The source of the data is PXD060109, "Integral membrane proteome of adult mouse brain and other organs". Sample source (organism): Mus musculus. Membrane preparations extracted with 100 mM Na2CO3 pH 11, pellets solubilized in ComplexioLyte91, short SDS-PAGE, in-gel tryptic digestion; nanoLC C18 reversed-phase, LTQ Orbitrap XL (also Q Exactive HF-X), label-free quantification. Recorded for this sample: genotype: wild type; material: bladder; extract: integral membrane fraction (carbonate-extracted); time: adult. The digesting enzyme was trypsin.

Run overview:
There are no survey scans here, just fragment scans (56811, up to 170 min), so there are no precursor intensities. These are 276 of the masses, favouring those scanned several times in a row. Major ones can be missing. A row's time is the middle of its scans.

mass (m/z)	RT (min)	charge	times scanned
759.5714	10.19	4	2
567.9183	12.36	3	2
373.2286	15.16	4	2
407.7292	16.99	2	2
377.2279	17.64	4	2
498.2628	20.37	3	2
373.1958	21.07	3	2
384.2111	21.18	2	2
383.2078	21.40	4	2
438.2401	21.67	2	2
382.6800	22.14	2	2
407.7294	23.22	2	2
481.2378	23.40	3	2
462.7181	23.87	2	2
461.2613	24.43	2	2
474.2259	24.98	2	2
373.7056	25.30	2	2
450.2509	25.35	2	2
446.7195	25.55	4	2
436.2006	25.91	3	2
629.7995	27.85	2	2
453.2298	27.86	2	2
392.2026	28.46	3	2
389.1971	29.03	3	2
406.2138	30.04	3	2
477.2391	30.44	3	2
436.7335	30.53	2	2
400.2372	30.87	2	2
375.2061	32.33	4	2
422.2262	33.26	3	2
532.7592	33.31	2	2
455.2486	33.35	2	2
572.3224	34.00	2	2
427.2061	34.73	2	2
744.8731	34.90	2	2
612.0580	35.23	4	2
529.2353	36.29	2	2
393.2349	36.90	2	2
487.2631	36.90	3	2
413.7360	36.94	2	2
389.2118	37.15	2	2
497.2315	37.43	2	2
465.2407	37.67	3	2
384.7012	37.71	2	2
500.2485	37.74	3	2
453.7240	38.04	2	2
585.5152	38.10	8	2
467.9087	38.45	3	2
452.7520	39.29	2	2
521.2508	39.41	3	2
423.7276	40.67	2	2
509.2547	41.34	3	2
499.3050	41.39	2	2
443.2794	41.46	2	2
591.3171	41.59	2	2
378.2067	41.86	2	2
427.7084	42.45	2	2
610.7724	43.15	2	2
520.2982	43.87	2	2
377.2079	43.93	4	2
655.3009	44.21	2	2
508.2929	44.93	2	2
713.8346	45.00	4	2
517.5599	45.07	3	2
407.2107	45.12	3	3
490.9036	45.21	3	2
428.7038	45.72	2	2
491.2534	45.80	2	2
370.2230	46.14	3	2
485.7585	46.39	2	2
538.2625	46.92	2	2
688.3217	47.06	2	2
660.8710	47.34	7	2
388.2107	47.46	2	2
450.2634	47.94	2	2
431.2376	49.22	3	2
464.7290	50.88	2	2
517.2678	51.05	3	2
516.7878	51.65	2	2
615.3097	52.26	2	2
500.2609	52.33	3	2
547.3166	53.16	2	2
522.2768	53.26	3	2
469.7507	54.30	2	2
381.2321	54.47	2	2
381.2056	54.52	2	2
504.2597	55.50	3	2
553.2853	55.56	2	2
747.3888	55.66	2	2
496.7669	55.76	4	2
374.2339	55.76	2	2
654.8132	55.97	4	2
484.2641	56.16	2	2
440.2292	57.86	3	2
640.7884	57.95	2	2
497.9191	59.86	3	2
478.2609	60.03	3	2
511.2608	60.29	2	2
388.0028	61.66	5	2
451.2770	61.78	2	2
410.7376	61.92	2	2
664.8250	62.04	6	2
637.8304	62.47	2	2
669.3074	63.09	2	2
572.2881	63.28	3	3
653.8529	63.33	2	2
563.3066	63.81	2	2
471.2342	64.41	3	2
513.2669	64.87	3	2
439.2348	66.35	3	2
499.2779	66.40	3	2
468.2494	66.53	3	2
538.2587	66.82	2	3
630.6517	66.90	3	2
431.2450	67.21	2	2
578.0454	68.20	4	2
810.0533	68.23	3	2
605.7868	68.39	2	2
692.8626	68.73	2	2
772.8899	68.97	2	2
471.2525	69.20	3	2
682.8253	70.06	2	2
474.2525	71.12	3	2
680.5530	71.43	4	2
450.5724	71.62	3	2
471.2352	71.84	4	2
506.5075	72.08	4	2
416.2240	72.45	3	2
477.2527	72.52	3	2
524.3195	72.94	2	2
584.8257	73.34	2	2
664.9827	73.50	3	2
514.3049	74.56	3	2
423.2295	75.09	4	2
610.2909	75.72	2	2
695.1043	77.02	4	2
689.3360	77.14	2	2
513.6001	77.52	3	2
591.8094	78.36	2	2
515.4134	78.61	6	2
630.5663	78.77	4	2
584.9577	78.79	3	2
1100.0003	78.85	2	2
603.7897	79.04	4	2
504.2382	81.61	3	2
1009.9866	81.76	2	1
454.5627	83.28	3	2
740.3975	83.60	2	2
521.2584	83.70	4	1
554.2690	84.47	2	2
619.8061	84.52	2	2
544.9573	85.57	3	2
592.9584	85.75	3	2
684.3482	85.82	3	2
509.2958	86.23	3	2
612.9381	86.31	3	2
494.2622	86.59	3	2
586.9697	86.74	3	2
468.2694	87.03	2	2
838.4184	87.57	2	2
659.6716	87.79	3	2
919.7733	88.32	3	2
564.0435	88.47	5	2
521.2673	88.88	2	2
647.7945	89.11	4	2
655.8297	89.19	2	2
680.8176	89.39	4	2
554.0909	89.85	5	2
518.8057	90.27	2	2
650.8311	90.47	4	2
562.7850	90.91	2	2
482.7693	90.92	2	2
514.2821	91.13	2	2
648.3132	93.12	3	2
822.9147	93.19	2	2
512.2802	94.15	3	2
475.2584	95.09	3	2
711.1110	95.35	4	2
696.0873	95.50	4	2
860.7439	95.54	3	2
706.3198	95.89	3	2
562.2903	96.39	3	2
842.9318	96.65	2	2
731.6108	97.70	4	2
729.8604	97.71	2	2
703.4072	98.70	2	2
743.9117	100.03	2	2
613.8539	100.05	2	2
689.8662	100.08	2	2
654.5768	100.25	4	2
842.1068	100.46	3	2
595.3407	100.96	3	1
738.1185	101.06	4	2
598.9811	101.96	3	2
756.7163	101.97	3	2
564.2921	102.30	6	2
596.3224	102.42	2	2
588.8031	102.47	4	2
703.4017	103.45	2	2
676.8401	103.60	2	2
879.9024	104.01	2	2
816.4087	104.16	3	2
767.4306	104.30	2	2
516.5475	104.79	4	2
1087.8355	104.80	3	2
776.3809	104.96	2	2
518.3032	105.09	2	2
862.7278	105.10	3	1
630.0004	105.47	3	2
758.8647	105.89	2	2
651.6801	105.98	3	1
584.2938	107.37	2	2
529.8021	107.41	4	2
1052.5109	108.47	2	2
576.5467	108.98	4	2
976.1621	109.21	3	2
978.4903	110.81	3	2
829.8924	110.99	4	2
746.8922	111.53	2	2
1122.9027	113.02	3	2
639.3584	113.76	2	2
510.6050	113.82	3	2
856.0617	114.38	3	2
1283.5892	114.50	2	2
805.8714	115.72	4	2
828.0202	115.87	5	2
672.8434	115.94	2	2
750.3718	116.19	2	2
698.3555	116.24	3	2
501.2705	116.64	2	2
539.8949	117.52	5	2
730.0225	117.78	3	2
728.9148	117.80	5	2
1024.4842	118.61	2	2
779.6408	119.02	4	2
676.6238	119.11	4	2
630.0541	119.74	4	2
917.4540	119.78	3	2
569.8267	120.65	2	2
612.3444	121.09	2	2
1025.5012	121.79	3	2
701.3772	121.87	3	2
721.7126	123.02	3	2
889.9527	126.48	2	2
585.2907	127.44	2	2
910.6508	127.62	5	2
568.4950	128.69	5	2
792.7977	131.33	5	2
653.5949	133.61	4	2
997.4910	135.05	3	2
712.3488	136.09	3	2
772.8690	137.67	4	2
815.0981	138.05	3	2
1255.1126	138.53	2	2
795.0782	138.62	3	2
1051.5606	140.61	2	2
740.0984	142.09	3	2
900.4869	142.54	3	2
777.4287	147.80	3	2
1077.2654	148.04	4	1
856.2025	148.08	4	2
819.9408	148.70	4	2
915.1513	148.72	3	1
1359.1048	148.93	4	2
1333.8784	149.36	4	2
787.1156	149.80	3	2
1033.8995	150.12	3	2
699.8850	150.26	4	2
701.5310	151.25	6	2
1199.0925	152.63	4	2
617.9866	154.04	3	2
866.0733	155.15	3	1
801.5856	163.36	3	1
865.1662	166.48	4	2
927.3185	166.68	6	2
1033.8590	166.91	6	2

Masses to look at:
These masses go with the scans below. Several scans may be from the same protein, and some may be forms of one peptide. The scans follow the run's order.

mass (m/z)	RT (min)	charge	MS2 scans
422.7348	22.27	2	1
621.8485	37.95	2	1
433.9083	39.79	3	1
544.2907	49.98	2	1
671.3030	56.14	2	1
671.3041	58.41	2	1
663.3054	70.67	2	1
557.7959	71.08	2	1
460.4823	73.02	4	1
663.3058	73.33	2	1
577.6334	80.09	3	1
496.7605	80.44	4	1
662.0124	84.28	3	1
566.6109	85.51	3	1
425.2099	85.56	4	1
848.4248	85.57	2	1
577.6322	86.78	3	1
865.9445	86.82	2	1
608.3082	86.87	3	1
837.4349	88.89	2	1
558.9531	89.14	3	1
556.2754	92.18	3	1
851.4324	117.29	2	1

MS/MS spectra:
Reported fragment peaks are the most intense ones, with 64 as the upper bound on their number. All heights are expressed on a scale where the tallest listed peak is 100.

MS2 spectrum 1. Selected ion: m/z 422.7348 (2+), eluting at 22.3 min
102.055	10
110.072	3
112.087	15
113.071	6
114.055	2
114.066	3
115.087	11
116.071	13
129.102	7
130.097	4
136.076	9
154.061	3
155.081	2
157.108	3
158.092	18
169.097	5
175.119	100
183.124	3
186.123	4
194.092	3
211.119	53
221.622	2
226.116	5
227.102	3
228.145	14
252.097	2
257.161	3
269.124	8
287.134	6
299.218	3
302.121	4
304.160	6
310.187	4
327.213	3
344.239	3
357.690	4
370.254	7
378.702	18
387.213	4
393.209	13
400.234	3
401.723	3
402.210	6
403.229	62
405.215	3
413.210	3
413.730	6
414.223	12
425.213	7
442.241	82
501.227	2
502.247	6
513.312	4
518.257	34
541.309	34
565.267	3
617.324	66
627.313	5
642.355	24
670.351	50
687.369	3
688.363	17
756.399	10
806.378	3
Plausible peptides: {"ARVDVER": "very strong, 99%"}
Source protein: Desmin (Des, P31001)
Marked peaks:
mz,ion
175.119,y1
304.160,y2
403.229,y3
518.257,y4
617.324,y5
387.213,y6^2
228.145,b2
327.213,b3
442.241,b4
221.622,b4^2
541.309,b5
670.351,b6
157.108,y1-H2O
158.092,y1-NH3
287.134,y2-NH3
501.227,y4-NH3
756.399,y6-NH3
378.702,y6-NH3^2
211.119,b2-NH3
310.187,b3-NH3
425.213,b4-NH3
299.218,a3
513.312,a5
642.355,a6
413.730,precursor-H2O^2
414.223,precursor-NH3^2
102.055,immonium E
112.087,immonium R-NH3

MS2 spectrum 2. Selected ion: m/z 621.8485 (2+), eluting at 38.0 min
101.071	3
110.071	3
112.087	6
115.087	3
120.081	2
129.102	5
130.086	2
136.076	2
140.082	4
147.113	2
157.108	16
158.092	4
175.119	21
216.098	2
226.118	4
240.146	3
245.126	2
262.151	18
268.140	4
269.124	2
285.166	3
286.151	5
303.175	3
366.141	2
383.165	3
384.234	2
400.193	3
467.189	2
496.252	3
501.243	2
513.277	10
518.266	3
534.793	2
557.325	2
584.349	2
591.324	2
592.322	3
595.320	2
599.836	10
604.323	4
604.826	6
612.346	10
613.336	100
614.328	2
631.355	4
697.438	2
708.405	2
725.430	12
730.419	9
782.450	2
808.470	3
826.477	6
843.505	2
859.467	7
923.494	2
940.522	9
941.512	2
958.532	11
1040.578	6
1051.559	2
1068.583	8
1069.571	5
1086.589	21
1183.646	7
Plausible peptides: {"RQVEVLTNQR": "very strong, 99%"}
Source protein: Desmin (Des, P31001)
Marked peaks:
mz,ion
175.119,y1
303.175,y2
518.266,y4
631.355,y5
730.419,y6
859.467,y7
958.532,y8
1086.589,y9
285.166,b2
384.234,b3
513.277,b4
612.346,b5
725.430,b6
826.477,b7
940.522,b8
1068.583,b9
534.793,b9^2
157.108,y1-H2O
158.092,y1-NH3
286.151,y2-NH3
400.193,y3-NH3
501.243,y4-NH3
614.328,y5-NH3
941.512,y8-NH3
1069.571,y9-NH3
268.140,b2-NH3
496.252,b4-NH3
595.320,b5-NH3
708.405,b6-NH3
808.470,b7-H2O
923.494,b8-NH3
1051.559,b9-NH3
584.349,a5
697.438,a6
1040.578,a9
613.336,precursor-NH3^2
216.098,int(TN)
101.071,immonium Q
112.087,immonium R-NH3

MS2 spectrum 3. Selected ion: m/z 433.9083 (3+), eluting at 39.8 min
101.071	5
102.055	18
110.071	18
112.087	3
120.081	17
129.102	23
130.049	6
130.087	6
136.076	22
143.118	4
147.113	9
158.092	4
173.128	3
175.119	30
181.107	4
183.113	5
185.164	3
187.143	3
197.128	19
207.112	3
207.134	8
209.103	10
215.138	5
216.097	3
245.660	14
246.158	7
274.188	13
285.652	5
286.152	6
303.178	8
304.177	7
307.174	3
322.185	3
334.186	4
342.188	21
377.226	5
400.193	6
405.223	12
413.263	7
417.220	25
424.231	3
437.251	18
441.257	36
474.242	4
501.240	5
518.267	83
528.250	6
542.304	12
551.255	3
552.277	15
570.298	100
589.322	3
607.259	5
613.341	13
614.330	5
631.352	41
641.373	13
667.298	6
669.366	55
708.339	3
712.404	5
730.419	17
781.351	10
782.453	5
Compared with scan 2, the neutral mass is about 57.02 Da heavier. Shared peaks include scan 2's y1, y2, y4, y5 and y6. Moved by the same mass: scan 2's b2 to 342.188, b3 to 441.257, b4 to 570.298, b5 to 669.366, b6 to 782.453.
Plausible peptides: {"[+57.0215]-RQVEVLTNQR": "moderate, 70%"}
Source protein: Desmin (Des, P31001), if the peptide is right
Marked peaks:
mz,ion
175.119,y1
303.178,y2
417.220,y3
518.267,y4
631.352,y5
730.419,y6
342.188,b2
441.257,b3
570.298,b4
285.652,b4^2
669.366,b5
782.453,b6
158.092,y1-NH3
286.152,y2-NH3
400.193,y3-NH3
501.240,y4-NH3
613.341,y5-H2O
614.330,y5-NH3
307.174,y5-H2O^2
712.404,y6-H2O
424.231,b3-NH3
413.263,a3
542.304,a4
641.373,a5
187.143,int(LT-CO)
197.128,int(LT-H2O)
215.138,int(LT)
216.097,int(TN)
101.071,immonium Q
102.055,immonium E
112.087,immonium R-NH3

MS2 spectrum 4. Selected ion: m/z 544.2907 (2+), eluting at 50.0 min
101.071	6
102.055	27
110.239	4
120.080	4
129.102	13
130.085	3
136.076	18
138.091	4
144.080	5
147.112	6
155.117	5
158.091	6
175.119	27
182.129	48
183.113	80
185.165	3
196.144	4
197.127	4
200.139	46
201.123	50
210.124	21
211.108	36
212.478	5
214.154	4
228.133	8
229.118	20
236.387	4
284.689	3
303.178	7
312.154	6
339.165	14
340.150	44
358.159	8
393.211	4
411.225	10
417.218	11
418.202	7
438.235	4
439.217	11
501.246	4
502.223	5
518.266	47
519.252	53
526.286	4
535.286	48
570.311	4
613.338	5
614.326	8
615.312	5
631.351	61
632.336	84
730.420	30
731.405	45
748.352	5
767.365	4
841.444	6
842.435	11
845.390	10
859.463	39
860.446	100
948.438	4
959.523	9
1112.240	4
Plausible peptides: {"QVEVLTN[+0.9840]QR": "weak, 60%", "QVEVLTNQ[+0.9840]R": "very weak, 20%", "Q[+0.9840]VEVLTNQR": "very weak, 15%"}
The fragments leave the site open.
Source protein: Desmin (Des, P31001)
Marked peaks (first sequence):
mz,ion
175.119,y1
303.178,y2
418.202,y3
519.252,y4
632.336,y5
731.405,y6
860.446,y7
959.523,y8
228.133,b2
158.091,y1-NH3
501.246,y4-H2O
502.223,y4-NH3
614.326,y5-H2O
615.312,y5-NH3
842.435,y7-H2O
210.124,b2-H2O
211.108,b2-NH3
339.165,b3-H2O
340.150,b3-NH3
438.235,b4-H2O
439.217,b4-NH3
101.071,a1
200.139,a2
535.286,precursor-H2O^2
201.123,int(VE-CO)
229.118,int(VE)
102.055,immonium E

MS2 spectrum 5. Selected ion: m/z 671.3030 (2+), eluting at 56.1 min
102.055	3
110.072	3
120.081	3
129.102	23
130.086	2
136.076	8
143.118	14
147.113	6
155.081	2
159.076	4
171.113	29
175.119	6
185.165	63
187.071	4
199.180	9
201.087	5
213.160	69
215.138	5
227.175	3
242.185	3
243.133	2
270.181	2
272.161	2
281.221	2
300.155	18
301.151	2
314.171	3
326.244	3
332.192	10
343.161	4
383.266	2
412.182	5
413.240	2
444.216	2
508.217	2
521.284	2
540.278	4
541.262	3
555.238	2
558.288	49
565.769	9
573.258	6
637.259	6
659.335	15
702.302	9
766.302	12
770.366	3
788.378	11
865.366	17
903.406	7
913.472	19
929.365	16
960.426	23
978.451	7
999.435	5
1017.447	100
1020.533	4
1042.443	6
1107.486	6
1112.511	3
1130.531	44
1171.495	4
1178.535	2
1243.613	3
Plausible peptides: {"VAELYEEE[+57.0215]M[+15.9949]R": "moderate, 70%"}
Source protein: Desmin (Des, P31001), if the peptide is right
Marked peaks:
mz,ion
175.119,y1
508.217,y3
637.259,y4
766.302,y5
929.365,y6
1042.443,y7
1171.495,y8
171.113,b2
300.155,b3
413.240,b4
444.216,y3-CH4SO
573.258,y4-CH4SO
702.302,y5-CH4SO
865.366,y6-CH4SO
978.451,y7-CH4SO
1107.486,y8-CH4SO
1178.535,y9-CH4SO
558.288,b5-H2O
143.118,a2
272.161,a3
314.171,int(AEL)
102.055,immonium E
136.076,immonium Y

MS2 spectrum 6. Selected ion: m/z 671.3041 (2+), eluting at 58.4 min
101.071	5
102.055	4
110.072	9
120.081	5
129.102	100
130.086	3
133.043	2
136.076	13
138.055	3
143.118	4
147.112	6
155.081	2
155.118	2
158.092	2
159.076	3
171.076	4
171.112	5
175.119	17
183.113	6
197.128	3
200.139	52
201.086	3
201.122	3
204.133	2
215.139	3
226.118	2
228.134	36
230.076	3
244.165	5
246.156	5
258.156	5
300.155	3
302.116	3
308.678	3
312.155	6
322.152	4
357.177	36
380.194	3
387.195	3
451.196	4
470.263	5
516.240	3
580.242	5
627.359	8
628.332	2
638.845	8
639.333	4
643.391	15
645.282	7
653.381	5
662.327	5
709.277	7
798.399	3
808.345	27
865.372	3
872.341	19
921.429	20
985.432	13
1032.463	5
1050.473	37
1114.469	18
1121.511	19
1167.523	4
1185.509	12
Plausible peptides: {"[+57.0215]-VAELYEEEM[+15.9949]R": "strong, 85%"}
Source protein: Desmin (Des, P31001)
Marked peaks:
mz,ion
175.119,y1
322.152,y2
451.196,y3
580.242,y4
709.277,y5
872.341,y6
985.432,y7
1114.469,y8
1185.509,y9
228.134,b2
357.177,b3
470.263,b4
158.092,y1-NH3
258.156,y2-CH4SO
387.195,y3-CH4SO
516.240,y4-CH4SO
645.282,y5-CH4SO
808.345,y6-CH4SO
921.429,y7-CH4SO
1050.473,y8-CH4SO
1121.511,y9-CH4SO
129.102,a1
200.139,a2
201.086,int(AE)
102.055,immonium E
136.076,immonium Y

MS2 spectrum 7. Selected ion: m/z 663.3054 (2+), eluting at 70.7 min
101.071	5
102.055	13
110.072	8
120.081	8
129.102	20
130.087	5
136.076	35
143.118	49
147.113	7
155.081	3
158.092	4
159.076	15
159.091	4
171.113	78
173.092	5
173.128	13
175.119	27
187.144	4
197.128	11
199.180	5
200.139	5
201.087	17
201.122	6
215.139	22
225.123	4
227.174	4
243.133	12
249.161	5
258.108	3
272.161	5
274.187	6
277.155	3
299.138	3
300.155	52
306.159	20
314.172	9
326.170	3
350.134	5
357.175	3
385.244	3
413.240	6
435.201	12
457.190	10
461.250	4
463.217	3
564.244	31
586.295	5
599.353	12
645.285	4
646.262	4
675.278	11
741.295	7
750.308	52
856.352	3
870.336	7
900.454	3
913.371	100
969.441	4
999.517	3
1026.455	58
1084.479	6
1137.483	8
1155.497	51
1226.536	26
Relative to scan 6, the neutral mass is about 16.00 Da lighter. Shared peaks include scan 6's y1. Moved by the same mass: that scan's y2 to 306.159, y3 to 435.201, y4 to 564.244.
Plausible peptides: {"VAELYE[+57.0215]EEMR": "moderate, 75%"}
Source protein: Desmin (Des, P31001), if the peptide is right
Marked peaks:
mz,ion
175.119,y1
306.159,y2
435.201,y3
564.244,y4
750.308,y5
913.371,y6
457.190,y6^2
1026.455,y7
1155.497,y8
1226.536,y9
171.113,b2
300.155,b3
413.240,b4
158.092,y1-NH3
1137.483,y8-H2O
143.118,a2
272.161,a3
385.244,a4
173.092,int(AE-CO)
201.087,int(AE)
215.139,int(EL-CO)
225.123,int(EL-H2O)
243.133,int(EL)
249.161,int(LY-CO)
277.155,int(LY)
314.172,int(AEL)
350.134,int(YE[+57.0215])
463.217,int(LYE[+57.0215])
102.055,immonium E
136.076,immonium Y

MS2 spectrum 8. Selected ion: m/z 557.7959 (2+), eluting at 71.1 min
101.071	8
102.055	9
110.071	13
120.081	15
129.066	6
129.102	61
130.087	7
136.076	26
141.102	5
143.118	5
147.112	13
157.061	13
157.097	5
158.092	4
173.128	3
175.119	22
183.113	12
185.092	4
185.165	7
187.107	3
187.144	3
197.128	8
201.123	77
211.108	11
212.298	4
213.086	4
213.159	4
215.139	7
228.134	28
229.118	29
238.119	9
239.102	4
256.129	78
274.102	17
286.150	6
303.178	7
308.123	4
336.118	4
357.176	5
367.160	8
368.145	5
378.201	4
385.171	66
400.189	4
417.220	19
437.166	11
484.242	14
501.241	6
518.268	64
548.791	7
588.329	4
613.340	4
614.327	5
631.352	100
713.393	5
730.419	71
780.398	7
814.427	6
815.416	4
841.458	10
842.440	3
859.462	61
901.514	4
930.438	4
Compared with scan 2, this peptide measures about 128.11 Da lighter. Recurring here: that scan's y1, y2, y4, y5, y6 and y7. Moved by the same mass: that scan's b2 to 157.061 (b1 here), b3 to 256.129 (b2 here), b4 to 385.171 (b3 here), b5 to 484.242 (b4 here).
Plausible peptides: {"[+27.9949]-QVEVLTNQR": "strong, 90%"}
Source protein: Desmin (Des, P31001)
Marked peaks:
mz,ion
175.119,y1
303.178,y2
417.220,y3
518.268,y4
631.352,y5
730.419,y6
859.462,y7
157.061,b1
256.129,b2
385.171,b3
484.242,b4
158.092,y1-NH3
286.150,y2-NH3
400.189,y3-NH3
501.241,y4-NH3
613.340,y5-H2O
614.327,y5-NH3
713.393,y6-NH3
841.458,y7-H2O
842.440,y7-NH3
238.119,b2-H2O
239.102,b2-NH3
367.160,b3-H2O
368.145,b3-NH3
129.066,a1
228.134,a2
357.176,a3
548.791,precursor-H2O^2
185.165,int(VL-CO)
187.144,int(LT-CO)
197.128,int(LT-H2O)
201.123,int(VE-CO)
211.108,int(VE-H2O)
213.159,int(VL)
215.139,int(LT)
229.118,int(VE)
101.071,immonium Q
102.055,immonium E

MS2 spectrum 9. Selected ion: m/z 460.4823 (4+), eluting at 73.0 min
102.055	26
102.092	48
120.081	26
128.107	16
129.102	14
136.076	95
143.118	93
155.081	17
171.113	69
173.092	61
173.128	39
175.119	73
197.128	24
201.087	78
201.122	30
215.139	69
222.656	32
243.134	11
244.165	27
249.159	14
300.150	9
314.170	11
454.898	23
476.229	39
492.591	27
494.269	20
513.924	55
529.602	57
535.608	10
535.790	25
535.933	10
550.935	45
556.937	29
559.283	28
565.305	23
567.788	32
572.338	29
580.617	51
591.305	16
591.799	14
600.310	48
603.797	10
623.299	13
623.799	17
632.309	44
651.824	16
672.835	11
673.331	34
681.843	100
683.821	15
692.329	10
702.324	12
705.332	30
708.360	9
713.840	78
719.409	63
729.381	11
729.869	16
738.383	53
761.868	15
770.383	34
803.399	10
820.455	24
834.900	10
Plausible peptides: {"VAELYEEEM[+15.9949]RELRR": "very strong, 99%"}
Source protein: Desmin (Des, P31001)
Marked peaks:
mz,ion
175.119,y1
222.656,y3^2
567.788,y8^2
632.309,y9^2
713.840,y10^2
476.229,y10^3
770.383,y11^2
513.924,y11^3
834.900,y12^2
556.937,y12^3
580.617,y13^3
171.113,b2
535.790,y8-CH4SO^2
600.310,y9-CH4SO^2
623.299,y9-H2O^2
623.799,y9-NH3^2
681.843,y10-CH4SO^2
738.383,y11-CH4SO^2
761.868,y11-NH3^2
143.118,a2
173.092,int(AE-CO)
201.087,int(AE)
215.139,int(EL-CO)
243.134,int(EL)
314.170,int(AEL)
102.055,immonium E
136.076,immonium Y

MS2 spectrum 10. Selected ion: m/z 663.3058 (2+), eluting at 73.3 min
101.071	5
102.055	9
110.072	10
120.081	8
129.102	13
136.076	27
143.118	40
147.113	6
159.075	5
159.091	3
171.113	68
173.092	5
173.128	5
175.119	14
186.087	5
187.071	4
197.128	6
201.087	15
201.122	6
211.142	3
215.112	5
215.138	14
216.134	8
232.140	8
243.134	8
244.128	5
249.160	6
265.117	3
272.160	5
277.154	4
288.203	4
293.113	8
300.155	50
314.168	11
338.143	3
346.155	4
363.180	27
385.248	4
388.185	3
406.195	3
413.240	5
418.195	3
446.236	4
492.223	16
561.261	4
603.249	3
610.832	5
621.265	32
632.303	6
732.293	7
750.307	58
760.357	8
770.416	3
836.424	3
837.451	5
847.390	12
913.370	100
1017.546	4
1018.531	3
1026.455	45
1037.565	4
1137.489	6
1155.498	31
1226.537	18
Plausible peptides: {"VAELYEEEM[+57.0215]R": "moderate, 70%"}
Source protein: Desmin (Des, P31001), if the peptide is right
Marked peaks:
mz,ion
175.119,y1
363.180,y2
492.223,y3
621.265,y4
750.307,y5
913.370,y6
1026.455,y7
1155.498,y8
1226.537,y9
171.113,b2
300.155,b3
413.240,b4
346.155,y2-NH3
603.249,y4-H2O
732.293,y5-H2O
1137.489,y8-H2O
143.118,a2
272.160,a3
173.092,int(AE-CO)
201.087,int(AE)
215.138,int(EL-CO)
243.134,int(EL)
249.160,int(LY-CO)
265.117,int(YE-CO)
277.154,int(LY)
293.113,int(YE)
314.168,int(AEL)
388.185,int(ELY-H2O)
406.195,int(ELY)
102.055,immonium E
136.076,immonium Y

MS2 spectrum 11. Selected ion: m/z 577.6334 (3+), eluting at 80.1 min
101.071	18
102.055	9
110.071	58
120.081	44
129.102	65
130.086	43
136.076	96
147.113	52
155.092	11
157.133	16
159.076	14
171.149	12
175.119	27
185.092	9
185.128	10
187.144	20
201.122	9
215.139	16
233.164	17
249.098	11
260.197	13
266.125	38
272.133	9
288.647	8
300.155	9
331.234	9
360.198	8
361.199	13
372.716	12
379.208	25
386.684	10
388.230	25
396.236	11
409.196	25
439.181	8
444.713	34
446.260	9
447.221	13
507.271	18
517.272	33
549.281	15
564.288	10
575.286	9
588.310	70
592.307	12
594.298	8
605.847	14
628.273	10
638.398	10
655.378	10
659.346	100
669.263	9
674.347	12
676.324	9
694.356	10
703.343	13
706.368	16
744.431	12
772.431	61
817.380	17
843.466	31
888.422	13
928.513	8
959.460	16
Plausible peptides: {"FLE[+57.0215]QQNAALAAEVNR": "weak, 40%", "[+57.0215]-FLEQQNAALAAEVNR": "very weak, 35%"}
The fragments leave the site open.
Source protein: Desmin (Des, P31001), if the peptide is right
Marked peaks (first sequence):
mz,ion
175.119,y1
388.230,y3
517.272,y4
588.310,y5
659.346,y6
772.431,y7
843.466,y8
447.221,b3
575.286,b4
703.343,b5
817.380,b6
888.422,b7
959.460,b8
272.133,y2-NH3
233.164,a2
300.155,int(AEV)
101.071,immonium Q
102.055,immonium E
120.081,immonium F

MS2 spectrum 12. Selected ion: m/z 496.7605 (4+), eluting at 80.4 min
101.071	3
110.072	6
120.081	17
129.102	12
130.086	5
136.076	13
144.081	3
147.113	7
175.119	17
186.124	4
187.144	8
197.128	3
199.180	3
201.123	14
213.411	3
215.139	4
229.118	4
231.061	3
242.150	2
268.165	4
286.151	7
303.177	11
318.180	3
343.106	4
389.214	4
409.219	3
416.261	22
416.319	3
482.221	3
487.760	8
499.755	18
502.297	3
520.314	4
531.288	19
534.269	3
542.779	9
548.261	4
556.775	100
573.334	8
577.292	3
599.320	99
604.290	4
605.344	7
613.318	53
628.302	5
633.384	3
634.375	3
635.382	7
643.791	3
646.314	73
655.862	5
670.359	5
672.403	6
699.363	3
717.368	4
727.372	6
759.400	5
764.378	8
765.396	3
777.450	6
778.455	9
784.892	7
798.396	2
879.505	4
Plausible peptides: {"ARVDVERD[+57.0215]NLIDDLQR": "weak, 40%", "[+57.0215]-ARVDVERDNLIDDLQR": "very weak, 10%", "ARVDVE[+57.0215]RDNLIDDLQR": "very weak, 10%", "ARVD[+57.0215]VERDNLIDDLQR": "very weak, 10%"}
The fragments leave the site open.
Source protein: Desmin (Des, P31001), if the peptide is right
Marked peaks (first sequence):
mz,ion
175.119,y1
303.177,y2
416.261,y3
531.288,y4
646.314,y5
759.400,y6
670.359,b6
499.755,b8^2
556.775,b9^2
613.318,b10^2
409.219,b10^3
727.372,b12^2
784.892,b13^2
286.151,y2-NH3
628.302,y5-H2O
548.261,b9-NH3^2
201.123,int(VE-CO)
229.118,int(VE)
231.061,int(DD)
242.150,int(LQ)
101.071,immonium Q

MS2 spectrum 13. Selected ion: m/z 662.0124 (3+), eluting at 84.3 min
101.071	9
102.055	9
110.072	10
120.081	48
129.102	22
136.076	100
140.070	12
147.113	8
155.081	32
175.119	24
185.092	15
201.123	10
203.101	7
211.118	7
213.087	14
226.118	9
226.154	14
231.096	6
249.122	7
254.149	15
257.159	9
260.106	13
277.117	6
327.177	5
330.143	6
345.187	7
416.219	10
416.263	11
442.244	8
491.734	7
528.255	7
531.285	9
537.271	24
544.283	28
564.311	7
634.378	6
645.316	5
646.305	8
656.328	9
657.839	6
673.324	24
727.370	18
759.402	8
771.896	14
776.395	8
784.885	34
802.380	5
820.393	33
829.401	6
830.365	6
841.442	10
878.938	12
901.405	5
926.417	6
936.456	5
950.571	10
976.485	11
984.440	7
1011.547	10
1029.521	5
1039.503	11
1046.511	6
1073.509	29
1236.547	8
Plausible peptides: no reliable match

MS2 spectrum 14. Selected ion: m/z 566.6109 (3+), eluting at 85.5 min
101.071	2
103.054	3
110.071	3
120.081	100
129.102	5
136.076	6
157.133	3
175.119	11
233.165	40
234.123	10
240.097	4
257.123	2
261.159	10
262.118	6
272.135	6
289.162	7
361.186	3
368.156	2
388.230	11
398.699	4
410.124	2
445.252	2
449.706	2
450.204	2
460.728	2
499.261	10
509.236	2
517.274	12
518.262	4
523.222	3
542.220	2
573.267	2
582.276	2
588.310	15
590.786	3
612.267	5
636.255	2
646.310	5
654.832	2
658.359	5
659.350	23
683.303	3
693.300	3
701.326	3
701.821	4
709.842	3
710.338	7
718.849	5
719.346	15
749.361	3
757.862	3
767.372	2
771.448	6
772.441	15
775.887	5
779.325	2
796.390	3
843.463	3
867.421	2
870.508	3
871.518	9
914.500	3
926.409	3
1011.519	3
Plausible peptides: not identified

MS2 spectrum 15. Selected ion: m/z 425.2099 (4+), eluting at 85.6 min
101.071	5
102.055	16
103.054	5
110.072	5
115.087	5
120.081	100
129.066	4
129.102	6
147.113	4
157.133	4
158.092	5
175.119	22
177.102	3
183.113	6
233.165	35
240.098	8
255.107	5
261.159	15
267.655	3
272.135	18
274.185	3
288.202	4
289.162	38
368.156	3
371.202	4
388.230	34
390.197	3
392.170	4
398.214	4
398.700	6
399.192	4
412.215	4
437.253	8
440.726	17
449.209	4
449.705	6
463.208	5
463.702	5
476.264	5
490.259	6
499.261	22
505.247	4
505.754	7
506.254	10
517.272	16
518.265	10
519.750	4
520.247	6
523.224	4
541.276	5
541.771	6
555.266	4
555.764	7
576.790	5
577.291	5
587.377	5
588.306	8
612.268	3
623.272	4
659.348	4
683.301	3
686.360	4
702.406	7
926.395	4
Plausible peptides: {"FLEQQNAALAAEVNR and an aluminium ion in place of three protons (+23.958 Da), position not fixed by the fragments": "strong, 90%"}
Source protein: Desmin (Des, P31001)
Marked peaks:
mz,ion
175.119,y1
289.162,y2
388.230,y3
612.268,y5
683.301,y6
398.700,y7^2
261.159,b2
518.265,b4
158.092,y1-NH3
272.135,y2-NH3
371.202,y3-NH3
523.224,y4-H2O
233.165,a2
101.071,immonium Q
102.055,immonium E
120.081,immonium F

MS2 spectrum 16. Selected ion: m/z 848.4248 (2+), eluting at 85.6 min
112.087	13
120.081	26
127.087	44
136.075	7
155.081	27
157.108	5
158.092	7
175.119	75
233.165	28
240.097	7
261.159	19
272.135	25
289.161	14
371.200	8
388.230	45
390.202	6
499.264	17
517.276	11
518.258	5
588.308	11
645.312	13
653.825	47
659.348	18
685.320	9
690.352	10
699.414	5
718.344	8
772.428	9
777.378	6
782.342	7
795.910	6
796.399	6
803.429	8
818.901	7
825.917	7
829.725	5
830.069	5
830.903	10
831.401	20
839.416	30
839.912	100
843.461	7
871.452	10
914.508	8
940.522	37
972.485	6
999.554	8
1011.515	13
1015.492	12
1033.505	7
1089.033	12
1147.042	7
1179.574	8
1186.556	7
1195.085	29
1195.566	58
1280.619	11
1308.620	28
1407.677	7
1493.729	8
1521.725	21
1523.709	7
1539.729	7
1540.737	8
Plausible peptides: none found

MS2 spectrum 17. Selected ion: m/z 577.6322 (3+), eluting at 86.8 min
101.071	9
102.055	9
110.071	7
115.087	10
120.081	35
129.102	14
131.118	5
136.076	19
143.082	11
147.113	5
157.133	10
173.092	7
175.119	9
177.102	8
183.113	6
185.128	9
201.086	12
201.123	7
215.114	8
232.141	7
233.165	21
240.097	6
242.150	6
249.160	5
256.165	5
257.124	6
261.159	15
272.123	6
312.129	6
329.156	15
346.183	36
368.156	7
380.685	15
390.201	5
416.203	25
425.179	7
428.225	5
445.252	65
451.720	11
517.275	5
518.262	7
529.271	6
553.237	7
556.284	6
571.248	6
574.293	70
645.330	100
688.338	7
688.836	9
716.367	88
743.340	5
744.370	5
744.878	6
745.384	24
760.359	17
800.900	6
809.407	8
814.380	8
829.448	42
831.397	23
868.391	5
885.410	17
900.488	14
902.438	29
Plausible peptides: not identified

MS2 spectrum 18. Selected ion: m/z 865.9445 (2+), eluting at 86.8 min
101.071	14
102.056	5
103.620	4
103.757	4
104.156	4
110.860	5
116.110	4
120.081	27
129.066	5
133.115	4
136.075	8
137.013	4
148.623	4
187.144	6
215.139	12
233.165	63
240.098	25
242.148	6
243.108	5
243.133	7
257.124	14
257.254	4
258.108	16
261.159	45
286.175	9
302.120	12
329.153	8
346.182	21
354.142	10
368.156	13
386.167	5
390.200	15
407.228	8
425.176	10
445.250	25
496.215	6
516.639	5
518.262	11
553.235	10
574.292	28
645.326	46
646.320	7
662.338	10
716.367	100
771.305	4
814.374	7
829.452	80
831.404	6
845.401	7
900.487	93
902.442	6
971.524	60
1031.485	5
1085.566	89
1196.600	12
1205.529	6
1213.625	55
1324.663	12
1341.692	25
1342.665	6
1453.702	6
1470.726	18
Plausible peptides: no reliable match

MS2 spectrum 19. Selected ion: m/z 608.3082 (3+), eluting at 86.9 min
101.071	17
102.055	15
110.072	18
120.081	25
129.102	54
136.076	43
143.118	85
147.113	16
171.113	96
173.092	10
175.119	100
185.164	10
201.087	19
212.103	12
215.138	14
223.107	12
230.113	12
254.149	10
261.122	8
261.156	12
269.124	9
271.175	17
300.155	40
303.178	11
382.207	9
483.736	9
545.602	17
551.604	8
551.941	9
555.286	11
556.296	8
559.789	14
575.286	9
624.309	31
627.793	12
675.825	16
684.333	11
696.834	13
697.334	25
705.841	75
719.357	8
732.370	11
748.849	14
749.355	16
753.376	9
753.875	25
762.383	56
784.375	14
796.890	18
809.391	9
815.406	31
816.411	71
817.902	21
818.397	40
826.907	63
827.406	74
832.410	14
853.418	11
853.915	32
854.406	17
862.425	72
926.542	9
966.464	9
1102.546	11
Relative to scan 9, this peptide measures about 16.00 Da lighter. Recurring here: scan 9's b2 and y1. Moved by the same mass, divided by the ion's charge: that scan's y8^2 to 559.789, y9^2 to 624.309, y10^2 to 705.841, y11^2 to 762.383, y12^2 to 826.907.
Plausible peptides: {"VAELYEEEMRELRR": "very strong, 99%"}
Source protein: Desmin (Des, P31001)
Marked peaks:
mz,ion
175.119,y1
559.789,y8^2
624.309,y9^2
705.841,y10^2
762.383,y11^2
826.907,y12^2
551.604,y12^3
862.425,y13^2
575.286,y13^3
171.113,b2
300.155,b3
696.834,y10-H2O^2
697.334,y10-NH3^2
753.376,y11-H2O^2
753.875,y11-NH3^2
817.902,y12-H2O^2
818.397,y12-NH3^2
853.418,y13-H2O^2
853.915,y13-NH3^2
143.118,a2
173.092,int(AE-CO)
201.087,int(AE)
102.055,immonium E
136.076,immonium Y
551.941,y12^3+i
827.406,y12^2+i

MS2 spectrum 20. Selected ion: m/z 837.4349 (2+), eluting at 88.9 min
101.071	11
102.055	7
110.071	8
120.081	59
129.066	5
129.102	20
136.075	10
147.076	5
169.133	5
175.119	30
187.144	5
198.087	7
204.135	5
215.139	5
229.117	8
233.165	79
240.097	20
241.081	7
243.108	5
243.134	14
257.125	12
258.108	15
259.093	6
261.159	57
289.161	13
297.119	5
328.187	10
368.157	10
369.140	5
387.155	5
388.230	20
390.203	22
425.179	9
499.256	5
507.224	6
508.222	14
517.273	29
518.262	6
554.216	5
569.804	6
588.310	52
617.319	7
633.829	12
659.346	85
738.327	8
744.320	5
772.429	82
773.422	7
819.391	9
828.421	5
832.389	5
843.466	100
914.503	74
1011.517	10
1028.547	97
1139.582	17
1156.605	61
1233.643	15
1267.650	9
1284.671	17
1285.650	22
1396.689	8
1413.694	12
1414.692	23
Against scan 15, the neutral mass is about 23.96 Da lighter. Shared peaks include that scan's b2, b4, y1, y2 and y3. Shifted by that mass: scan 15's y5 to 588.310, y6 to 659.346.
Plausible peptides: {"FLEQQNAALAAEVNR": "very strong, 99%"}
Source protein: Desmin (Des, P31001)
Marked peaks:
mz,ion
175.119,y1
289.161,y2
388.230,y3
517.273,y4
588.310,y5
659.346,y6
772.429,y7
843.466,y8
914.503,y9
1028.547,y10
1156.605,y11
1284.671,y12
1413.694,y13
261.159,b2
390.203,b3
518.262,b4
499.256,y4-H2O
1011.517,y10-NH3
569.804,y11-H2O^2
1267.650,y12-NH3
633.829,y12-H2O^2
1396.689,y13-NH3
1139.582,b11-H2O
233.165,a2
828.421,precursor-H2O^2
215.139,int(LE-CO)
229.117,int(EV)
240.097,int(EQ-H2O)
243.108,int(QN)
243.134,int(LE)
257.125,int(QQ)
258.108,int(EQ)
101.071,immonium Q
102.055,immonium E
120.081,immonium F

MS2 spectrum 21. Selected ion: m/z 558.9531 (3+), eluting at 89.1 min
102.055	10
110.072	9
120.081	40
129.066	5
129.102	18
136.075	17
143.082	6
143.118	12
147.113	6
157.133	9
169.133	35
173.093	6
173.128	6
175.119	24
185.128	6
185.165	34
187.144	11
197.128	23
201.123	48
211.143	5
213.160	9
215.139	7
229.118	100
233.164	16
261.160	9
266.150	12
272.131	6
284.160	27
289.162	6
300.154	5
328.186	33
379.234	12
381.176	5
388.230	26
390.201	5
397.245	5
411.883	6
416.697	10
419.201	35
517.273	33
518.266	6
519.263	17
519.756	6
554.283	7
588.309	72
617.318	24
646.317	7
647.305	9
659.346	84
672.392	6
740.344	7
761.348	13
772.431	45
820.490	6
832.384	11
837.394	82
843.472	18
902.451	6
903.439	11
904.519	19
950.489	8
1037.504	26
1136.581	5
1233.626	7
Relative to scan 20, this peptide measures about 0.98 Da heavier. Shared peaks include that scan's y1, y2, y3, y4, y5, y6, y7 and y8.
Plausible peptides: {"FLEQQN[+0.9840]AALAAEVNR": "weak, 60%", "FLEQQ[+0.9840]NAALAAEVNR": "very weak, 30%", "FLEQ[+0.9840]QNAALAAEVNR": "very weak, 5%"}
The fragments leave the site open.
Source protein: Desmin (Des, P31001)
Marked peaks (first sequence):
mz,ion
175.119,y1
289.162,y2
388.230,y3
517.273,y4
588.309,y5
659.346,y6
772.431,y7
843.472,y8
261.160,b2
390.201,b3
518.266,b4
646.317,b5
761.348,b6
832.384,b7
233.164,a2
300.154,int(AEV)
102.055,immonium E
120.081,immonium F

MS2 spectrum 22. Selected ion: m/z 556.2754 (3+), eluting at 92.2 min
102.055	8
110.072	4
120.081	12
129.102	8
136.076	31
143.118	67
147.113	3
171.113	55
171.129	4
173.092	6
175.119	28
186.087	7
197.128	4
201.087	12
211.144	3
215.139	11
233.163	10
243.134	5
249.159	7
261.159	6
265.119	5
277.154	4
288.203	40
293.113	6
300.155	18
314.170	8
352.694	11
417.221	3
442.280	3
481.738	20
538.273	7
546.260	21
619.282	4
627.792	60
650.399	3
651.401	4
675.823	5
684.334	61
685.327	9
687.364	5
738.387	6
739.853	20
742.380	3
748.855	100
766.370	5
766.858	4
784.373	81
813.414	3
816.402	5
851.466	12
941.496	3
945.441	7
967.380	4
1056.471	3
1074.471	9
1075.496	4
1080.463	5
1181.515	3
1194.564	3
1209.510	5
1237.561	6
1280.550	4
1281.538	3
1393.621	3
Relative to scan 19, this peptide measures about 156.10 Da lighter. Shared peaks include that scan's b2, b3 and y1. Moved by the same mass, divided by the ion's charge: that scan's y8^2 to 481.738 (y7^2 here), y9^2 to 546.260 (y8^2 here), y10^2 to 627.792 (y9^2 here), y11^2 to 684.334 (y10^2 here), y12^2 to 748.855 (y11^2 here).
Plausible peptides: {"VAELYEEEMRELR": "very strong, 99%"}
Source protein: Desmin (Des, P31001)
Marked peaks:
mz,ion
175.119,y1
288.203,y2
352.694,y5^2
417.221,y6^2
481.738,y7^2
546.260,y8^2
627.792,y9^2
684.334,y10^2
748.855,y11^2
784.373,y12^2
171.113,b2
300.155,b3
687.364,y5-NH3
816.402,y6-NH3
945.441,y7-NH3
1237.561,y9-NH3
619.282,y9-NH3^2
675.823,y10-NH3^2
739.853,y11-H2O^2
143.118,a2
173.092,int(AE-CO)
201.087,int(AE)
215.139,int(EL-CO)
243.134,int(EL)
249.159,int(LY-CO)
265.119,int(YE-CO)
277.154,int(LY)
293.113,int(YE)
314.170,int(AEL)
102.055,immonium E
136.076,immonium Y

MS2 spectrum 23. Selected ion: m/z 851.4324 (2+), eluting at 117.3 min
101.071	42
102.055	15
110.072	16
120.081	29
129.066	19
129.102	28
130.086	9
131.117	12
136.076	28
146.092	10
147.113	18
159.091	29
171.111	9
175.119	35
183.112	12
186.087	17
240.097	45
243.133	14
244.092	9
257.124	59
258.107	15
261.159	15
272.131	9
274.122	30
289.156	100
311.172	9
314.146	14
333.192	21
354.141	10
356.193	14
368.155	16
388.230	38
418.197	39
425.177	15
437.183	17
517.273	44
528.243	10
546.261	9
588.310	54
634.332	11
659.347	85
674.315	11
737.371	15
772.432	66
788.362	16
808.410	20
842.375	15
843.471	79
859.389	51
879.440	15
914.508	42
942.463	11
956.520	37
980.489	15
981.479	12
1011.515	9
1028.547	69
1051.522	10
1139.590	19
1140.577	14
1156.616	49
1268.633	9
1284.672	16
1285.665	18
Plausible peptides: {"[+27.9949]-FLEQQNAALAAEVNR": "very weak, 35%"}
Source protein: Desmin (Des, P31001), if the peptide is right
Marked peaks:
mz,ion
175.119,y1
388.230,y3
517.273,y4
588.310,y5
659.347,y6
772.432,y7
843.471,y8
914.508,y9
1028.547,y10
1156.616,y11
1284.672,y12
289.156,b2
418.197,b3
546.261,b4
674.315,b5
788.362,b6
859.389,b7
272.131,y2-NH3
1011.515,y10-NH3
1139.590,y11-NH3
528.243,b4-H2O
842.375,b7-NH3
261.159,a2
186.087,int(NA)
240.097,int(EQ-H2O)
243.133,int(LE)
257.124,int(QQ)
258.107,int(EQ)
314.146,int(QNA)
101.071,immonium Q
102.055,immonium E
120.081,immonium F
1285.665,y12+i

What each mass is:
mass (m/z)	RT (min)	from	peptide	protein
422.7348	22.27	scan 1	ARVDVER	Des
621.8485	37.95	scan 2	RQVEVLTNQR	Des
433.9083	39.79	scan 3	[+57.0215]-RQVEVLTNQR (uncertain)	Des, if the peptide is right
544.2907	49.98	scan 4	QVEVLTN[+0.9840]QR (site uncertain)	Des
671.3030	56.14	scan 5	VAELYEEE[+57.0215]M[+15.9949]R (uncertain)	Des, if the peptide is right
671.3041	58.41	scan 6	[+57.0215]-VAELYEEEM[+15.9949]R	Des
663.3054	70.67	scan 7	VAELYE[+57.0215]EEMR (uncertain)	Des, if the peptide is right
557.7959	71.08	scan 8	[+27.9949]-QVEVLTNQR	Des
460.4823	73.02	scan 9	VAELYEEEM[+15.9949]RELRR	Des
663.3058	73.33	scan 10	VAELYEEEM[+57.0215]R (uncertain)	Des, if the peptide is right
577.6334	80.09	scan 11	FLE[+57.0215]QQNAALAAEVNR (only a guess)	Des, if the peptide is right
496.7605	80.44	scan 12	ARVDVERD[+57.0215]NLIDDLQR (only a guess)	Des, if the peptide is right
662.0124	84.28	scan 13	unlabelled	-
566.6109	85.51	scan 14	unlabelled	-
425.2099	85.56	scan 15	FLEQQNAALAAEVNR, carrying an aluminium ion in place of three protons (+23.958 Da) at an undetermined site	Des
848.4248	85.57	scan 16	unlabelled	-
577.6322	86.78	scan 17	unlabelled	-
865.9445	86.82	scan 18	unlabelled	-
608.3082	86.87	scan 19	VAELYEEEMRELRR	Des
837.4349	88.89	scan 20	FLEQQNAALAAEVNR	Des
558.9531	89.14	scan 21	FLEQQN[+0.9840]AALAAEVNR (site uncertain)	Des
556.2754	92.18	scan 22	VAELYEEEMRELR	Des
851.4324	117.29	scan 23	[+27.9949]-FLEQQNAALAAEVNR (only a guess)	Des, if the peptide is right

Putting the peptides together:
- Scans 1, 2, 4, 6, 8, 9, 15, 19, 20, 21 and 22: 7 peptides of Desmin (Des, P31001). These scans cover residues 127-141 and 150-179 of its 469 residues. Scans 3, 5, 7, 10, 11, 12 and 23 may belong here too.